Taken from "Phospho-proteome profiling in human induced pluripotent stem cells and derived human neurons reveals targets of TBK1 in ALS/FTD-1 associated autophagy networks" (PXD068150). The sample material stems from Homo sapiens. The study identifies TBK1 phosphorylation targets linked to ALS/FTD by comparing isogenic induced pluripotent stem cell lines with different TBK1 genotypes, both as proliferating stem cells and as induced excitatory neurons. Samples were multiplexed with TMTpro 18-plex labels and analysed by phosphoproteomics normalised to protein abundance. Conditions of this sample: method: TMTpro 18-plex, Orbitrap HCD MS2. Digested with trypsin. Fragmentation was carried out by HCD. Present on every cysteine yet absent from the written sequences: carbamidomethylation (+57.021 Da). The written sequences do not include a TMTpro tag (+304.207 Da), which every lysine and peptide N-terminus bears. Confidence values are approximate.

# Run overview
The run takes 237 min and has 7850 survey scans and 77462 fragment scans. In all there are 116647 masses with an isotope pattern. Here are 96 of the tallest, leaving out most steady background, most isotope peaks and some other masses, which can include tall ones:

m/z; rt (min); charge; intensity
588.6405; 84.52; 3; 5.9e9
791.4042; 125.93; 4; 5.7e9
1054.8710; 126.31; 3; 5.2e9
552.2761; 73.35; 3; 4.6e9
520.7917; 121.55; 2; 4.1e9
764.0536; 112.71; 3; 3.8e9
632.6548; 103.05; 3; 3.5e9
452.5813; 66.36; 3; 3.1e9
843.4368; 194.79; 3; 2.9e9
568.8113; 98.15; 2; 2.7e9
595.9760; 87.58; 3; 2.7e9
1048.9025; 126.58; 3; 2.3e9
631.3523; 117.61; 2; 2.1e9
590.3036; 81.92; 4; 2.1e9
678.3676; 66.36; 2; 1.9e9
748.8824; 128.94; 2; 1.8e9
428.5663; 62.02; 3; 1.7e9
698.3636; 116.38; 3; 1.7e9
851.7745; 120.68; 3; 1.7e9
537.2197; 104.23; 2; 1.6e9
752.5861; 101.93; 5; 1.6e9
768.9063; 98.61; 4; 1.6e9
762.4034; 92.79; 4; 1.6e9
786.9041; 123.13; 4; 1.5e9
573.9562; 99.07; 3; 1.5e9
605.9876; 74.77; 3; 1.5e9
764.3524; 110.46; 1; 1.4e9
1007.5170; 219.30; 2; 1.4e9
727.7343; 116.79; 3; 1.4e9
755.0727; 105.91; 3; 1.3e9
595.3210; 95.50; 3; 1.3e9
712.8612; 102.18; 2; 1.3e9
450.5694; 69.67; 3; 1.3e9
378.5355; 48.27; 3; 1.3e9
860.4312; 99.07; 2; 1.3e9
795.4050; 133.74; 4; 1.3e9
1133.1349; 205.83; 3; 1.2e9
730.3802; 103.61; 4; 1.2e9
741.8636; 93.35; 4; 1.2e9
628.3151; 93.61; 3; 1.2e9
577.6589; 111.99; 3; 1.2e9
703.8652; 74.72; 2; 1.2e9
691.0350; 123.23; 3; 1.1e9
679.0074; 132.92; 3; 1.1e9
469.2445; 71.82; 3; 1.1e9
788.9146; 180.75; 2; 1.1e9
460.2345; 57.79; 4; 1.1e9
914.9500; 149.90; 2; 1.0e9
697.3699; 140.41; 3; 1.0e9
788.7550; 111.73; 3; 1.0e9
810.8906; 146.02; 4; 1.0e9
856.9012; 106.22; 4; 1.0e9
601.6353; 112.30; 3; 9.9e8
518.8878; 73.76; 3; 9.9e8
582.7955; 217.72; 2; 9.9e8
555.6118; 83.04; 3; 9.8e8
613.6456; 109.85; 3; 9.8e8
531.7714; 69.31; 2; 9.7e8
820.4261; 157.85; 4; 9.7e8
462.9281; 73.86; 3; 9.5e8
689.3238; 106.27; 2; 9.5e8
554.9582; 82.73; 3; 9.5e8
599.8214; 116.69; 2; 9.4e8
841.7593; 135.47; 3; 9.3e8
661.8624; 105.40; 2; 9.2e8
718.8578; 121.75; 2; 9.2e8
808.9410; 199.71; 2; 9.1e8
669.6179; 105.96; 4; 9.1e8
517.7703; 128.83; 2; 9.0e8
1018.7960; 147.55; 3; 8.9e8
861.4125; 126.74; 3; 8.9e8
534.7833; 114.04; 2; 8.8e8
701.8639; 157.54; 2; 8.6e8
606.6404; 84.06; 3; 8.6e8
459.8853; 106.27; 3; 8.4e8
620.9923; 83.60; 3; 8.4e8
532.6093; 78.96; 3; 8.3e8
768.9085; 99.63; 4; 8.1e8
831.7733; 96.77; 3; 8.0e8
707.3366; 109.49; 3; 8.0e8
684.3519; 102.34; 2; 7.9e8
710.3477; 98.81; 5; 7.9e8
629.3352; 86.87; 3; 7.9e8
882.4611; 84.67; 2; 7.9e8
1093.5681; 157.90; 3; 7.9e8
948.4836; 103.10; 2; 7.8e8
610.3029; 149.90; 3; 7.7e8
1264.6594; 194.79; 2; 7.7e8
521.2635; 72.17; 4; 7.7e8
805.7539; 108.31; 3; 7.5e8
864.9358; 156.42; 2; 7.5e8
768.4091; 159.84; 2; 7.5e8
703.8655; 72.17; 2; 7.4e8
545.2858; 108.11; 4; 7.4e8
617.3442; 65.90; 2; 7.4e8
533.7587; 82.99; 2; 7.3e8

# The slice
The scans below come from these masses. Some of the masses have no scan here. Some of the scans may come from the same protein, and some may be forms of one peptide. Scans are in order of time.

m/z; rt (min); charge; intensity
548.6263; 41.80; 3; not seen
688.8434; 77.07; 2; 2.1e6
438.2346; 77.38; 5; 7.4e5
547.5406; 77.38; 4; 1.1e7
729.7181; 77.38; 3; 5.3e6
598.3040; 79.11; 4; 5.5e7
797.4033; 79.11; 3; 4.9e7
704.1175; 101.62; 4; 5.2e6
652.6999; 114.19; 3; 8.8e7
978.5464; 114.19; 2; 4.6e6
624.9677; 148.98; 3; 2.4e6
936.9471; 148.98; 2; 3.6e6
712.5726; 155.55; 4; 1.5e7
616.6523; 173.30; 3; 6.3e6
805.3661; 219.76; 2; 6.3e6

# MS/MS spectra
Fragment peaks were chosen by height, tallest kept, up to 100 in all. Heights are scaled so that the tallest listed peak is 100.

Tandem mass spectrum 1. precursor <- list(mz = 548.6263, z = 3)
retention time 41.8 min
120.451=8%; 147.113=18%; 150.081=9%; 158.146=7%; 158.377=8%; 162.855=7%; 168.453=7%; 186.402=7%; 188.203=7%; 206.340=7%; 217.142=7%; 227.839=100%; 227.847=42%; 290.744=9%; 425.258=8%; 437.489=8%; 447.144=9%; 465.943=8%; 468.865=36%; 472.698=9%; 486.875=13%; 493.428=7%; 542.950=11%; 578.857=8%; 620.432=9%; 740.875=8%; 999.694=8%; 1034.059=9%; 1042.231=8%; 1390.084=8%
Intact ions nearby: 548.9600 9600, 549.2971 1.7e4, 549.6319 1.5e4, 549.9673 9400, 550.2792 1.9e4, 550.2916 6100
Best hit: unknown

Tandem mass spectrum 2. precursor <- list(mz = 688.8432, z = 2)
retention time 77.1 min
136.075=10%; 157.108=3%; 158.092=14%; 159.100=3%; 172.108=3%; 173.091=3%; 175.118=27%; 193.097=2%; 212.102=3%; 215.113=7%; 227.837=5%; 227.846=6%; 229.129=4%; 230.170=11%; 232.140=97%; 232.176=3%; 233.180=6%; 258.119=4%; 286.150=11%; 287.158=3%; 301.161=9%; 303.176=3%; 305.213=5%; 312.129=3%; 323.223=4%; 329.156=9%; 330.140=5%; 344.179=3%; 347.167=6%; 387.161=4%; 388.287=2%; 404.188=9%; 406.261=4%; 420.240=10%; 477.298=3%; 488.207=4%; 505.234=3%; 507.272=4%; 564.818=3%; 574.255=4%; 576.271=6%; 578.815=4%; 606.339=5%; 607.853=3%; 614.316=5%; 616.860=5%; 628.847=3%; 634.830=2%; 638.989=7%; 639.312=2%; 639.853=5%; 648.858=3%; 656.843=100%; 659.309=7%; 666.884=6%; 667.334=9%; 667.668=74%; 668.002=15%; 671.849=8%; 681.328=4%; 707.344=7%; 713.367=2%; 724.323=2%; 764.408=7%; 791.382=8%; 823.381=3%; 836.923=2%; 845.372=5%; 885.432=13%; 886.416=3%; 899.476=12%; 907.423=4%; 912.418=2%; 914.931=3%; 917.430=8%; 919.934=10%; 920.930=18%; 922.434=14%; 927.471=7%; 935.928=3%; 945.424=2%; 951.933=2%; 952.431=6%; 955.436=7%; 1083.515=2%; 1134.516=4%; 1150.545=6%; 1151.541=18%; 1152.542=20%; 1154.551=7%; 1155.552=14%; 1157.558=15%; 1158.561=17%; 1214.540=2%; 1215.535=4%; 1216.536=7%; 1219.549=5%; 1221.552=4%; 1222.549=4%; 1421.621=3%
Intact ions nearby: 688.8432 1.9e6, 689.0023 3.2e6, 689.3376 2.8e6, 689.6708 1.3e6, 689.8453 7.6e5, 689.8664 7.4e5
Best hit: TAETGYM(ox)QR
Assignment confidence: 90%
From: DNA-directed RNA polymerase III subunit RPC1 (POLR3A, O14802)
Fragment assignments:
p-CH4SO²⁺: 656.84
y1: 175.12
y1-NH3: 158.09
a6: 899.48
y2-NH3: 286.15
imm(Y): 136.08
y6-CH4SO: 707.34
b5: 764.41
b6: 927.47
tag ion: 305.21
b3: 606.34
y8-CH4SO: 907.42
b1: 406.26
y2: 303.18
b2: 477.30
y1-H2O: 157.11

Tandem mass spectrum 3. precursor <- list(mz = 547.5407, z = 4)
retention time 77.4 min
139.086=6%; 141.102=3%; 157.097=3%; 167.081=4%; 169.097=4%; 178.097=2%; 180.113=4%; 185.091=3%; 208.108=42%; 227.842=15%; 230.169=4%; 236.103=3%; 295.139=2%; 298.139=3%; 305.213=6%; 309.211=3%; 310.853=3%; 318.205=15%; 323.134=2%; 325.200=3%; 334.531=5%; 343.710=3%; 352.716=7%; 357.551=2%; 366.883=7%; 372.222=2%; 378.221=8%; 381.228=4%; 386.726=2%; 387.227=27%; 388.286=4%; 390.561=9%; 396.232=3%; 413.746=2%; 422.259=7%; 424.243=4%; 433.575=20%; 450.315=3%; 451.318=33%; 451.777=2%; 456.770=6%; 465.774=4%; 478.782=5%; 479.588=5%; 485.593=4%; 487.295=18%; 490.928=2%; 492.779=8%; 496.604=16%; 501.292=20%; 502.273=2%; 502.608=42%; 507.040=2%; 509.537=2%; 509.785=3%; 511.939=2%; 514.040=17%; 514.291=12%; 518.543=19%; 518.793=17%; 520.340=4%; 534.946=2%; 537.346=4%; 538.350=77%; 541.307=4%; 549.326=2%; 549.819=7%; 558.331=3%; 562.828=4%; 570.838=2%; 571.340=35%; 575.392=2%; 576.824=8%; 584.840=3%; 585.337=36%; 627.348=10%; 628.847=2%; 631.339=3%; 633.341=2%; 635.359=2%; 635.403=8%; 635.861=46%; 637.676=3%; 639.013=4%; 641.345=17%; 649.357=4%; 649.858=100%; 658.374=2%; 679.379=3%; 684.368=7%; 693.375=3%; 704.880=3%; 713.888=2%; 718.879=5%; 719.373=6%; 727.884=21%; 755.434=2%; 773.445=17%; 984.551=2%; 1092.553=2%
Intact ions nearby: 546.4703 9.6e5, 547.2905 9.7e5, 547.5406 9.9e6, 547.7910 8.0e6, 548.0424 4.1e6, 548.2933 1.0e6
Best hit: RRPESAPAESS(ph)PSK
Assignment confidence: 95%
From: Son of sevenless homolog 1 (SOS1, Q07889)
Fragment assignments:
b9²⁺: 649.86
y2: 538.35
b8²⁺: 585.34
y1: 451.32
b11-H3PO4²⁺: 727.88
b6²⁺: 501.29
b9³⁺: 433.58
b9-NH3²⁺: 641.35
y3²⁺: 318.21
b8³⁺: 390.56
y3: 635.40
b8-NH3²⁺: 576.82
b6-NH3²⁺: 492.78
b7³⁺: 366.88
b4²⁺: 422.26
b10-H2O²⁺: 684.37
y4-H3PO4²⁺: 352.72
b7²⁺: 549.82
tag ion: 305.21
b5-H2O²⁺: 456.77
b6³⁺: 334.53
b5²⁺: 465.77
internal PS-H2O: 167.08
b7-NH3²⁺: 541.31
internal AP: 169.10
y2-H2O: 520.34
internal PAE: 298.14
internal PS: 185.09
b10²⁺: 693.38
y5-H3PO4²⁺: 396.23
b5³⁺: 310.85
internal AP-CO: 141.10
b2²⁺: 309.21
internal PS-CO: 157.10
b6-NH3: 984.55
b4-NH3²⁺: 413.75

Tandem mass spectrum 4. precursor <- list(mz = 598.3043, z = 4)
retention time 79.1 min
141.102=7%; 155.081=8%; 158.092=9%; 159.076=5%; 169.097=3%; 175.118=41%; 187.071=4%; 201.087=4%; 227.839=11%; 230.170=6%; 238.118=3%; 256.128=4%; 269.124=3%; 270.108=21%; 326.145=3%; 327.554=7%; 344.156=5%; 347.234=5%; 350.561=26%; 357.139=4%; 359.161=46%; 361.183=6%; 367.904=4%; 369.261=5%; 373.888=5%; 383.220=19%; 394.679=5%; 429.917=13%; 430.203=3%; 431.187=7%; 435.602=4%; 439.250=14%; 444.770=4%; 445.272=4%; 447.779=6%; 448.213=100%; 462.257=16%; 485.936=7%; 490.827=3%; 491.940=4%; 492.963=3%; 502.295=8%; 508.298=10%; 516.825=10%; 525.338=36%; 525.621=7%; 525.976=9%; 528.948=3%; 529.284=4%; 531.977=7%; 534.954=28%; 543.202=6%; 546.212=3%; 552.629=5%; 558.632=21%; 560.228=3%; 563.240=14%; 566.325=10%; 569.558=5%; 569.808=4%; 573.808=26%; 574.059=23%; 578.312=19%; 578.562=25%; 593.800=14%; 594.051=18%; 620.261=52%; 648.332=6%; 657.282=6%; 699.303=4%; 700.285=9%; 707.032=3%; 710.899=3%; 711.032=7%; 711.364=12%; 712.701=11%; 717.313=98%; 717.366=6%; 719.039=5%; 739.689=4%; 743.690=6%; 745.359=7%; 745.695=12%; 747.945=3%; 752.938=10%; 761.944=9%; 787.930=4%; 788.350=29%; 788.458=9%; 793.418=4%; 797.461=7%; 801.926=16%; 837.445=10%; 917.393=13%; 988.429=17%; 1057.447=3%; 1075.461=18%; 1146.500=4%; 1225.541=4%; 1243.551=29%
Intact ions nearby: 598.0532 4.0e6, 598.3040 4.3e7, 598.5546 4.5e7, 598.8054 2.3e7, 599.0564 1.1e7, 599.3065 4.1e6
Best hit: KSRS(ph)PASAEAPGDSGER
Assignment confidence: 98%
From: Zinc finger protein 511 (ZNF511, Q8NB15)
Fragment assignments:
y4: 448.21
y7: 717.31
y6: 620.26
y7²⁺: 359.16
y1: 175.12
b4-H3PO4²⁺: 525.34
y8: 788.35
y13: 1243.55
b9³⁺: 534.95
p-H3PO4⁴⁺: 573.81
p-H3PO4⁴⁺ 13C: 574.06
b10³⁺: 558.63
internal PGD: 270.11
b4³⁺: 383.22
y11: 1075.46
p-NH3⁴⁺: 594.05
y10: 988.43
b9²⁺: 801.93
y5: 563.24
p-H2O⁴⁺: 593.80
b6³⁺: 439.25
y9: 917.39
b10²⁺: 837.45
b9-H3PO4²⁺: 752.94
y7-NH3: 700.29
y1-NH3: 158.09
b10-H3PO4²⁺: 788.46
internal PG: 155.08
internal PA-CO: 141.10
y4-NH3: 431.19
b3³⁺: 327.55
y3: 361.18
b13³⁺: 648.33
internal PGDSGE: 543.20
b1²⁺: 369.26
internal AS: 159.08
y3-NH3: 344.16
y8²⁺: 394.68
internal PAS: 256.13
b8³⁺: 491.94
internal GE: 187.07
y13-H2O: 1225.54
internal PGDS: 357.14
internal AE: 201.09
b9-NH3²⁺: 793.42
y7-H2O: 699.30
y12: 1146.50
internal PA: 169.10
b3²⁺: 490.83
y5-NH3: 546.21
internal PAS-H2O: 238.12
y4-H2O: 430.20
y11-H2O: 1057.45

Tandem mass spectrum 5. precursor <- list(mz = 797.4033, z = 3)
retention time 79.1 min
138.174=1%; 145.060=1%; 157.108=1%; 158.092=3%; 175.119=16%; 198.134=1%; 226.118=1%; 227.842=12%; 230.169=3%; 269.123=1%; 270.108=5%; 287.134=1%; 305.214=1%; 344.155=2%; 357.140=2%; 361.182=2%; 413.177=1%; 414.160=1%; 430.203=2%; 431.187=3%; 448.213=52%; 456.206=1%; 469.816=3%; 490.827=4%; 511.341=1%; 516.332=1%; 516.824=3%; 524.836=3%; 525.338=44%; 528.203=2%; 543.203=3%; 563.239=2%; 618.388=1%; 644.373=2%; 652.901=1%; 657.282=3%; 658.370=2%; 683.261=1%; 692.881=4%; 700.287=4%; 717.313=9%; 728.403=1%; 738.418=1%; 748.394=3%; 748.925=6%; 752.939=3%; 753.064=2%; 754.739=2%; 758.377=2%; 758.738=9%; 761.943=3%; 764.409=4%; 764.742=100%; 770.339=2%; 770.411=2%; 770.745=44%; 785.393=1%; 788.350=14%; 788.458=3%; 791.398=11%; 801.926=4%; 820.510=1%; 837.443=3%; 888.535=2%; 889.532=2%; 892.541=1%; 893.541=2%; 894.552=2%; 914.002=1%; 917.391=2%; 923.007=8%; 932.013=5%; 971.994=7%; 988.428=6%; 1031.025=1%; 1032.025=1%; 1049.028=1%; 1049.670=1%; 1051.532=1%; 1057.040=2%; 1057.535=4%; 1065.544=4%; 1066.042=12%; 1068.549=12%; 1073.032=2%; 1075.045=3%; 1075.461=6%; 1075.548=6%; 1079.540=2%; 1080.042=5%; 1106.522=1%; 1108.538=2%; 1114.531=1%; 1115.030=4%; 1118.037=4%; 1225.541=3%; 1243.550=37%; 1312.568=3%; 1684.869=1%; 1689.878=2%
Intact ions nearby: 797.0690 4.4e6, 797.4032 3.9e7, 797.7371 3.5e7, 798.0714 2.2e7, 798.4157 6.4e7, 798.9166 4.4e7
The same neutral mass as scan 4, in a different charge state and at about the same time. Shared peaks include scan 4's y4, y5, y7, y8, y9, y10, y11 and y13.
Best hit: KSRS(ph)PASAEAPGDSGER
Assignment confidence: 99%
From: Zinc finger protein 511 (ZNF511, Q8NB15)
Fragment assignments:
p-H3PO4³⁺: 764.74
y4: 448.21
b4-H3PO4²⁺: 525.34
y13: 1243.55
y1: 175.12
y8: 788.35
p-H2O³⁺: 791.40
y7: 717.31
b13-H3PO4²⁺: 923.01
b13²⁺: 971.99
y11: 1075.46
y10: 988.43
internal PGD: 270.11
b3²⁺: 490.83
y7-NH3: 700.29
b7-H2O²⁺: 692.88
b9²⁺: 801.93
y4-NH3: 431.19
y1-NH3: 158.09
b10²⁺: 837.44
internal PGDSGE: 543.20
b10-H3PO4²⁺: 788.46
y13-H2O: 1225.54
y14-H3PO4: 1312.57
b9-H3PO4²⁺: 752.94
y9: 917.39
y4-H2O: 430.20
y3-NH3: 344.16
b6²⁺: 658.37
y8-H2O: 770.34
y3: 361.18
b16²⁺: 1108.54
internal PGDS: 357.14
y5: 563.24
tag ion: 305.21
b4-H3PO4: 1049.67
internal APG: 226.12
b8-H2O²⁺: 728.40
y2-NH3: 287.13
internal PGDSG: 414.16
y1-H2O: 157.11
internal SG: 145.06
internal PASAE: 456.21
b7-H3PO4²⁺: 652.90

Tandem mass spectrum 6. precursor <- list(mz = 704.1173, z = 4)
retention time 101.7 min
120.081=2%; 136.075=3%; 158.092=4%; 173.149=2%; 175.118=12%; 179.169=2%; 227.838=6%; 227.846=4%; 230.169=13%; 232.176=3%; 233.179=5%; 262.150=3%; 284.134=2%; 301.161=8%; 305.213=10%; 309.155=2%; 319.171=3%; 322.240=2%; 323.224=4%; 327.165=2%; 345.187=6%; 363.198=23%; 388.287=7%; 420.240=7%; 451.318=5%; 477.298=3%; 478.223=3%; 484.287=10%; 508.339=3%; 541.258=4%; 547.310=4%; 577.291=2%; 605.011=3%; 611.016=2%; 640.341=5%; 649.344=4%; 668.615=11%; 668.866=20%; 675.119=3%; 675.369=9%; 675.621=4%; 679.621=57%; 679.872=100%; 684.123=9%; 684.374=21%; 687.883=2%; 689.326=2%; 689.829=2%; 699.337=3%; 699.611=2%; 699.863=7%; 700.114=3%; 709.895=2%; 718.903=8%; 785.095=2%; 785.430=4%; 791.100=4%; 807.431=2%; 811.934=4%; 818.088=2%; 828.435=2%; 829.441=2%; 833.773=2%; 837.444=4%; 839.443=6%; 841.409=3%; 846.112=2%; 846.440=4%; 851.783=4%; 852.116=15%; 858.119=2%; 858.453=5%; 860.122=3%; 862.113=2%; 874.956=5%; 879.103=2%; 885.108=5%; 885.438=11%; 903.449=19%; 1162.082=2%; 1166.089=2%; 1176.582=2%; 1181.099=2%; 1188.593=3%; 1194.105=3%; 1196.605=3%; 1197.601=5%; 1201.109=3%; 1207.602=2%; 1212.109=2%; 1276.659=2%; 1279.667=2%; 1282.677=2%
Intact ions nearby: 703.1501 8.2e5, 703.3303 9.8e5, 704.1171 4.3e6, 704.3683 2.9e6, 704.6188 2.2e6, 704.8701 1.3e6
Best hit: DKDGS(ph)ADTKPTQVDTSR
Assignment confidence: 99%
From: Leucine-rich repeat neuronal protein 1 (LRRN1, Q6UXK5)
Fragment assignments:
p-H3PO4⁴⁺ 13C: 679.87
p-H3PO4⁴⁺: 679.62
y3: 363.20
y8: 903.45
y1: 175.12
y8-H2O: 885.44
b3²⁺: 484.29
tag ion: 305.21
y10²⁺: 718.90
p-NH3⁴⁺: 699.86
b1: 420.24
y3-H2O: 345.19
y14-H3PO4²⁺: 874.96
y16²⁺: 1197.60
b7-H3PO4²⁺: 640.34
y1-NH3: 158.09
y13-H3PO4²⁺: 846.44
b5-H3PO4²⁺: 547.31
y12²⁺: 811.93
internal PTQVD: 541.26
p-NH3⁴⁺ 13C: 700.11
y4: 478.22
y16-H2O²⁺: 1188.59
y2: 262.15
b7²⁺ 13C: 689.83
internal PTQ-H2O: 309.16
internal PTQ: 327.17
p-H2O⁴⁺: 699.61
b15²⁺: 1276.66
b7²⁺: 689.33
y5: 577.29
b7-H3PO4: 1279.67
y10-H2O²⁺: 709.90

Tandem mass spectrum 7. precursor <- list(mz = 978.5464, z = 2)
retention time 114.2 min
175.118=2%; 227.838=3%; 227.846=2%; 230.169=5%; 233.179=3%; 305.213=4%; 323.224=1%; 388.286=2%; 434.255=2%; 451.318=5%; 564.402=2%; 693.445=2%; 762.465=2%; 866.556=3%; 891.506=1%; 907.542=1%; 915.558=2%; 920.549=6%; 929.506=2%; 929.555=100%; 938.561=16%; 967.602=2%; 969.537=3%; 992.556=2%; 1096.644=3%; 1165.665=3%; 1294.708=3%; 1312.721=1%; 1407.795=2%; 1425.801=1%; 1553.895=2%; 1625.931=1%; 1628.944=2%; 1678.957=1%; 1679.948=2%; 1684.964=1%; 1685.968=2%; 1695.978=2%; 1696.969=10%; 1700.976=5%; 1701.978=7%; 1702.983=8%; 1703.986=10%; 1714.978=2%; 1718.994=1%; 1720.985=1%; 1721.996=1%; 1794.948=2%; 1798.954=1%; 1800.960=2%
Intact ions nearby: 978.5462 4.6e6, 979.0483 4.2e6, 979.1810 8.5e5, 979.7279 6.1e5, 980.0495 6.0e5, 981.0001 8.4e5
Best hit: EKTES(ph)ELK
Assignment confidence: 99%
From: Microtubule-actin cross-linking factor 1, isoforms 6/7 (MACF1, O94854)
Fragment assignments:
p-H3PO4²⁺: 929.56
y1: 451.32
tag ion: 305.21
p-H2O²⁺: 969.54
b4: 1096.64
b5-H3PO4: 1165.67
b6-H3PO4: 1294.71
b2: 866.56
y3: 693.45
y2: 564.40
b7-H3PO4: 1407.80
b1: 434.26
y4-H3PO4: 762.47
b3: 967.60
y6-H3PO4: 992.56
y5-H3PO4: 891.51

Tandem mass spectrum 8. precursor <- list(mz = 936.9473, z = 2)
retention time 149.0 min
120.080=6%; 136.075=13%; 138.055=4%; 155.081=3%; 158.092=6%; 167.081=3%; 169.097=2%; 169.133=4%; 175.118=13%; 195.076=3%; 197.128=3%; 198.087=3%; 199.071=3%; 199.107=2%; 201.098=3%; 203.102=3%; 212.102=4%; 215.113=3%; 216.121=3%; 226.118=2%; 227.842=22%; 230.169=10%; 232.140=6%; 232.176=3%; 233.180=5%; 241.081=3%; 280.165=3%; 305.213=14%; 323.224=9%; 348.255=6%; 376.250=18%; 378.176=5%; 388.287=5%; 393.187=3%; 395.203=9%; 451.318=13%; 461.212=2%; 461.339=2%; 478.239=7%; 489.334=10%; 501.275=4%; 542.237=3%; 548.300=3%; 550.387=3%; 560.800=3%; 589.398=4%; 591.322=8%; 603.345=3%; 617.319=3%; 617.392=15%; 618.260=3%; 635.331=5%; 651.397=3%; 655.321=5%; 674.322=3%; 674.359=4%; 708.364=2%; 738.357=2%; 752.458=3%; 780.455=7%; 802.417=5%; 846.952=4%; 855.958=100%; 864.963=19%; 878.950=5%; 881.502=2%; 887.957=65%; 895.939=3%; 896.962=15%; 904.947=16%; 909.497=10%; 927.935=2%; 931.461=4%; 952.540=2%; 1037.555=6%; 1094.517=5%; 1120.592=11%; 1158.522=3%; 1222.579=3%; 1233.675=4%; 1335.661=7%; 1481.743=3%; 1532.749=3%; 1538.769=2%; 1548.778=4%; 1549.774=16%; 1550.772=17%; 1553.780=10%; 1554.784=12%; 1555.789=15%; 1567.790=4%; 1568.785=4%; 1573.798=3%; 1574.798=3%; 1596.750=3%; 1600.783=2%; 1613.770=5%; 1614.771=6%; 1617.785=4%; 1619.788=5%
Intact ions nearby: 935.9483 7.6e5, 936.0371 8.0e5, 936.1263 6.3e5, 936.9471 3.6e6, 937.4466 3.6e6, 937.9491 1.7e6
Best hit: ALQYEQT(ph)LM(ox)YGR
Assignment confidence: 99%
From: Chloride channel protein 2 (CLCN2, P51788)
Fragment assignments:
p-H3PO4²⁺: 887.96
b1: 376.25
p-CH4SO²⁺: 904.95
b3: 617.39
tag ion: 305.21
y1: 175.12
imm(Y): 136.08
b7-H3PO4: 1120.59
b5: 909.50
b2: 489.33
y3: 395.20
y5-CH4SO: 591.32
y4-CH4SO: 478.24
b4: 780.46
y2: 232.14
y1-NH3: 158.09
a1: 348.26
b6: 1037.56
y5: 655.32
y3-NH3: 378.18
b8-H3PO4: 1233.68
a3: 589.40
a4: 752.46
y2-NH3: 215.11
y9-H3PO4: 1158.52
y4: 542.24
b11-H3PO4: 1600.78
a5: 881.50
a2: 461.34
y6-H3PO4: 738.36
p-H2O²⁺: 927.94

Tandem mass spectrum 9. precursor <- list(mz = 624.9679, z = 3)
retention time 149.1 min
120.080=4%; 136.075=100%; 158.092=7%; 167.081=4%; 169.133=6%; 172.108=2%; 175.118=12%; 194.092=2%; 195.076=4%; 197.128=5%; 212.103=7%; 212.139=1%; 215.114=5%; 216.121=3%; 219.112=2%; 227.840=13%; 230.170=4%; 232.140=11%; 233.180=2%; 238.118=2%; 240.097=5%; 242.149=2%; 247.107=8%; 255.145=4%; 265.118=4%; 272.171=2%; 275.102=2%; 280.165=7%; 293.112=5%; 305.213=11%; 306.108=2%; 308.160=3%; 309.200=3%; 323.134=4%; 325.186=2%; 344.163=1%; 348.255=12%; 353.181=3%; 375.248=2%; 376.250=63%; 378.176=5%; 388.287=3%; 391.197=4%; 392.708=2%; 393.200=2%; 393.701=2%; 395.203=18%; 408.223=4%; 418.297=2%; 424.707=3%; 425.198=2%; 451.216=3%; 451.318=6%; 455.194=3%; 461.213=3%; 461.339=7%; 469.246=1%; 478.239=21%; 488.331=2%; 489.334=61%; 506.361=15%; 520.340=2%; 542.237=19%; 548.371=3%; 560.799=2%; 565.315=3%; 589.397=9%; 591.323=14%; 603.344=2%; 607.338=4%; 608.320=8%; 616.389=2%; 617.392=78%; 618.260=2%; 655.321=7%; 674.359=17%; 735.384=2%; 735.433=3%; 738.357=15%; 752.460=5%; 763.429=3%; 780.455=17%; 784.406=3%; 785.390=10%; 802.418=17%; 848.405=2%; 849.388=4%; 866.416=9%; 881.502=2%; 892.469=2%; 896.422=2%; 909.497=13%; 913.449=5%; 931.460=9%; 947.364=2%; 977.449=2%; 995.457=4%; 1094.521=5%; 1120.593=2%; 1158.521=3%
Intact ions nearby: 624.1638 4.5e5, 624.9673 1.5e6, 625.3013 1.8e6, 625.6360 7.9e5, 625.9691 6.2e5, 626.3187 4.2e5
The same neutral mass as scan 8, in a different charge state and at about the same time. The peaks in common include that scan's b3, b4, b5, y1, y2, y3, y4 and y5.
Best hit: ALQYEQT(ph)LM(ox)YGR
Assignment confidence: 99%
From: Chloride channel protein 2 (CLCN2, P51788)
Fragment assignments:
imm(Y): 136.08
b3: 617.39
b1: 376.25
b2: 489.33
y4-CH4SO: 478.24
y4: 542.24
y3: 395.20
b4: 780.46
y6-H3PO4: 738.36
y5-CH4SO: 591.32
b5: 909.50
y1: 175.12
a1: 348.26
tag ion: 305.21
y2: 232.14
a3: 589.40
y7-H3PO4: 866.42
y5: 655.32
a2: 461.34
y1-NH3: 158.09
y2-NH3: 215.11
internal YE: 293.11
y3-NH3: 378.18
a4: 752.46
internal YE-CO: 265.12
y8-H3PO4: 995.46
b4-NH3: 763.43
y9-H3PO4: 1158.52
b7-H3PO4: 1120.59
internal LQ: 242.15
a5: 881.50
y7-NH3: 947.36
internal YE-H2O: 275.10
b5-NH3: 892.47

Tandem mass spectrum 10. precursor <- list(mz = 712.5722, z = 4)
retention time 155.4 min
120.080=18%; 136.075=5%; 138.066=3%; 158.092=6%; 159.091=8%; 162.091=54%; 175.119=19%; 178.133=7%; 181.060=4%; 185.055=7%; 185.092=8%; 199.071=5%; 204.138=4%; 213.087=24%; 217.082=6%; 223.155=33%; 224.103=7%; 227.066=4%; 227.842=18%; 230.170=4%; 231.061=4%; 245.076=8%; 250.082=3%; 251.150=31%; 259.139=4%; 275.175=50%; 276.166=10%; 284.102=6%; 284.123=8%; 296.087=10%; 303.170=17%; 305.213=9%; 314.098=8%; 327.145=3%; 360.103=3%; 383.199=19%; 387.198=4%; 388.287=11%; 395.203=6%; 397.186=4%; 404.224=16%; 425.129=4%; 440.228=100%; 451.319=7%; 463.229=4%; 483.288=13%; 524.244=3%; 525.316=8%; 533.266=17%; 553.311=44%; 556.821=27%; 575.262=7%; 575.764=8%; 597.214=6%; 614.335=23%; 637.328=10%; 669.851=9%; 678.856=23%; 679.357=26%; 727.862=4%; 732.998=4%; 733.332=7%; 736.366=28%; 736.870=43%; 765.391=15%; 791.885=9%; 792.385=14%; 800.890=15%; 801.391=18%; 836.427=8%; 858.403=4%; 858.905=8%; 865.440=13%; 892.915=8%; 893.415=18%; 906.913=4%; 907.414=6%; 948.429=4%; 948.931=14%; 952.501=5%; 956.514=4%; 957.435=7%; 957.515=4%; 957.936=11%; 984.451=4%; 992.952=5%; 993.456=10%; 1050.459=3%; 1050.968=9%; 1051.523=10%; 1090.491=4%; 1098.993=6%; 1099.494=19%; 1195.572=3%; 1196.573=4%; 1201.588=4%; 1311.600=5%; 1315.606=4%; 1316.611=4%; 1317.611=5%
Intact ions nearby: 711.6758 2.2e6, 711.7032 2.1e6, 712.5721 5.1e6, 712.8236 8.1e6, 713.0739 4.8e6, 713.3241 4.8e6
Best hit: none found

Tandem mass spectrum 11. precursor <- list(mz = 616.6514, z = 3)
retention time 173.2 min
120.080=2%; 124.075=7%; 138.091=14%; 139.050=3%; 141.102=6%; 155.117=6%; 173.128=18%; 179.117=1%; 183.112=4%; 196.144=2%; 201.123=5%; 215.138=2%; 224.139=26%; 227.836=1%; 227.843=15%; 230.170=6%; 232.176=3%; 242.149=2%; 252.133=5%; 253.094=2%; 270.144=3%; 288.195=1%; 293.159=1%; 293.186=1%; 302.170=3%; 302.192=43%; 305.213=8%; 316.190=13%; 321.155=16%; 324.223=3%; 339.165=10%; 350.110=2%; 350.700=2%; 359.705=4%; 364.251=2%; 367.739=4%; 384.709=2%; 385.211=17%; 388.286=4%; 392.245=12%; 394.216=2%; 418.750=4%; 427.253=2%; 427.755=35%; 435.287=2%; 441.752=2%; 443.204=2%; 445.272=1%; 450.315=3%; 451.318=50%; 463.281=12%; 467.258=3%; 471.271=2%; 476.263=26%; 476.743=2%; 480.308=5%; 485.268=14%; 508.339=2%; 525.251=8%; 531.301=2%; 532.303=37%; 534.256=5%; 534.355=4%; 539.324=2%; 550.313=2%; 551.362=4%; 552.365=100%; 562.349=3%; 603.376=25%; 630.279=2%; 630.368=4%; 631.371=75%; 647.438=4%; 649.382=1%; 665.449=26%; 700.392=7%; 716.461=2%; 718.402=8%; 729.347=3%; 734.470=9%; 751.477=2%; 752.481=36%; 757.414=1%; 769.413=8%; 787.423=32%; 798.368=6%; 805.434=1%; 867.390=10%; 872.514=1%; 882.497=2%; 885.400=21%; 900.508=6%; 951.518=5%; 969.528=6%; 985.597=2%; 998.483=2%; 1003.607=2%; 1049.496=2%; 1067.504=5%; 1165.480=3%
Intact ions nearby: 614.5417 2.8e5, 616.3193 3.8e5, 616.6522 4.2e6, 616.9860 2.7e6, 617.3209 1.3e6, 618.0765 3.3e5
Best hit: SAS(ph)VSS(ph)ISLTK
Assignment confidence: 95%
From: Son of sevenless homolog 1 (SOS1, Q07889)
Fragment assignments:
y2: 552.37
b4-H3PO4: 631.37
y1: 451.32
b3-H3PO4: 532.30
y4: 752.48
y3: 665.45
b6-H3PO4: 885.40
internal IS-CO: 173.13
b2: 463.28
b1: 392.25
y4-H2O: 734.47
b5-H3PO4: 718.40
tag ion: 305.21
b5-H2O: 798.37
internal IS: 201.12
y3-H2O: 647.44
internal IS-H2O: 183.11
y2-H2O: 534.36
y4-H2O²⁺: 367.74
b4: 729.35
y3-H2O²⁺: 324.22
internal SLT: 302.17
b8-H2O: 1165.48
a2: 435.29
b7-H3PO4: 998.48
internal LT: 215.14
a1: 364.25
b3: 630.28
b2-H2O: 445.27

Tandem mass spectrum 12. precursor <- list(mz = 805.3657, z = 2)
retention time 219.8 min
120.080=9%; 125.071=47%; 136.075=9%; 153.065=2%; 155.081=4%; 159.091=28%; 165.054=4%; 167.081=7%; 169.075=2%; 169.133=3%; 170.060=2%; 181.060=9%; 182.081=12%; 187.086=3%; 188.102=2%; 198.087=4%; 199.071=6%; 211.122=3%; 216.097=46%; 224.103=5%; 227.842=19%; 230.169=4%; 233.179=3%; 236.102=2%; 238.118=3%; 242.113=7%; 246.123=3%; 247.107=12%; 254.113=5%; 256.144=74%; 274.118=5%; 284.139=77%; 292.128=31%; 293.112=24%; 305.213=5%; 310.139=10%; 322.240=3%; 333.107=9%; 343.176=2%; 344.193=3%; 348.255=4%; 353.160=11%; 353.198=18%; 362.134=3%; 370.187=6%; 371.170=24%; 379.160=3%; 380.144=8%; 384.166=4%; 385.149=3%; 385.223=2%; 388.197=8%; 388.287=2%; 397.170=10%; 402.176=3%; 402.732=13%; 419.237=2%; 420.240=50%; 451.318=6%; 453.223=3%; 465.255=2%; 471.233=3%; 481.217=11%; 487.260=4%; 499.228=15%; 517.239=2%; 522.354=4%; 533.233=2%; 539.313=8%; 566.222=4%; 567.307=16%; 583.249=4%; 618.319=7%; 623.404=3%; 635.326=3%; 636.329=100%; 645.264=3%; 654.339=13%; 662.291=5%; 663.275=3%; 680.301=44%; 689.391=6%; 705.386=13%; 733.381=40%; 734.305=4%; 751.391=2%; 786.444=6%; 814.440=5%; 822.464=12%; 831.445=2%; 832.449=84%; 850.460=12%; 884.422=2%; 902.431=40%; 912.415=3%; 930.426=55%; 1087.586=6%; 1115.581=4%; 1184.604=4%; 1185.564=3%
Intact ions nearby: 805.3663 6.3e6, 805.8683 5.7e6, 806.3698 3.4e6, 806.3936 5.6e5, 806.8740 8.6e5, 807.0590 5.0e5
Best hit: DFS(ph)PVPWSQY
Assignment confidence: 99%
From: Protein phosphatase methylesterase 1 (PPME1, Q9Y570)
Fragment assignments:
b3-H3PO4: 636.33
b5-H3PO4: 832.45
internal PW: 284.14
internal PW-CO: 256.14
b5: 930.43
b1: 420.24
internal SQ: 216.10
y5: 680.30
a5: 902.43
b4-H3PO4: 733.38
y2-H2O: 292.13
imm(W): 159.09
y2-NH3: 293.11
internal PWS: 371.17
b2: 567.31
internal PWSQ: 499.23
y1: 182.08
internal PWS-H2O: 353.16
y3: 397.17
y2: 310.14
imm(F): 120.08
imm(Y): 136.08
y3-NH3: 380.14
a2: 539.31
internal WS: 274.12
y5-H2O: 662.29
tag ion: 305.21
b3: 734.31
b7-H3PO4: 1115.58
y4: 583.25
internal SQ-H2O: 198.09
internal WSQ-H2O: 384.17
y4-NH3: 566.22
internal WS-CO: 246.12
b5-H2O: 912.42
internal WSQ: 402.18
y3-H2O: 379.16
y5-NH3: 663.28
internal SQ-CO: 188.10

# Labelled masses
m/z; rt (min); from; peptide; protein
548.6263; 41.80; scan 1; unassigned; -
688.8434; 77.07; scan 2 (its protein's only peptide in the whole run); TAETGYM(ox)QR; POLR3A (rests on one peptide)
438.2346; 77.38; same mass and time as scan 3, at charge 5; RRPESAPAESS(ph)PSK; SOS1
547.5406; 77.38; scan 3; RRPESAPAESS(ph)PSK; SOS1
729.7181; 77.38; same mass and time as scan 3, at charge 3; RRPESAPAESS(ph)PSK; SOS1
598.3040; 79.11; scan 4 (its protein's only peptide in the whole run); KSRS(ph)PASAEAPGDSGER; ZNF511 (rests on one peptide)
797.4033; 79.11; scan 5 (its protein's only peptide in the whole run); KSRS(ph)PASAEAPGDSGER; ZNF511 (rests on one peptide)
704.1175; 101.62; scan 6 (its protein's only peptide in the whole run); DKDGS(ph)ADTKPTQVDTSR; LRRN1 (rests on one peptide)
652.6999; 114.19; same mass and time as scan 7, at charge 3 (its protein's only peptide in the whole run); EKTES(ph)ELK; MACF1 (rests on one peptide)
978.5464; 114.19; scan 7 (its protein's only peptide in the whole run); EKTES(ph)ELK; MACF1 (rests on one peptide)
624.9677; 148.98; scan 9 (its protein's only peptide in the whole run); ALQYEQT(ph)LM(ox)YGR; CLCN2 (rests on one peptide)
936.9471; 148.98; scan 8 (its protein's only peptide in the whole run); ALQYEQT(ph)LM(ox)YGR; CLCN2 (rests on one peptide)
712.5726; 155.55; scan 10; unassigned; -
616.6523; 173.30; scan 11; SAS(ph)VSS(ph)ISLTK; SOS1
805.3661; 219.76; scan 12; DFS(ph)PVPWSQY; PPME1

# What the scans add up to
- Scans 3 and 11: 2 peptides of Son of sevenless homolog 1 (SOS1, Q07889). These scans cover residues 1132-1142 and 1157-1170 of its 1333 residues.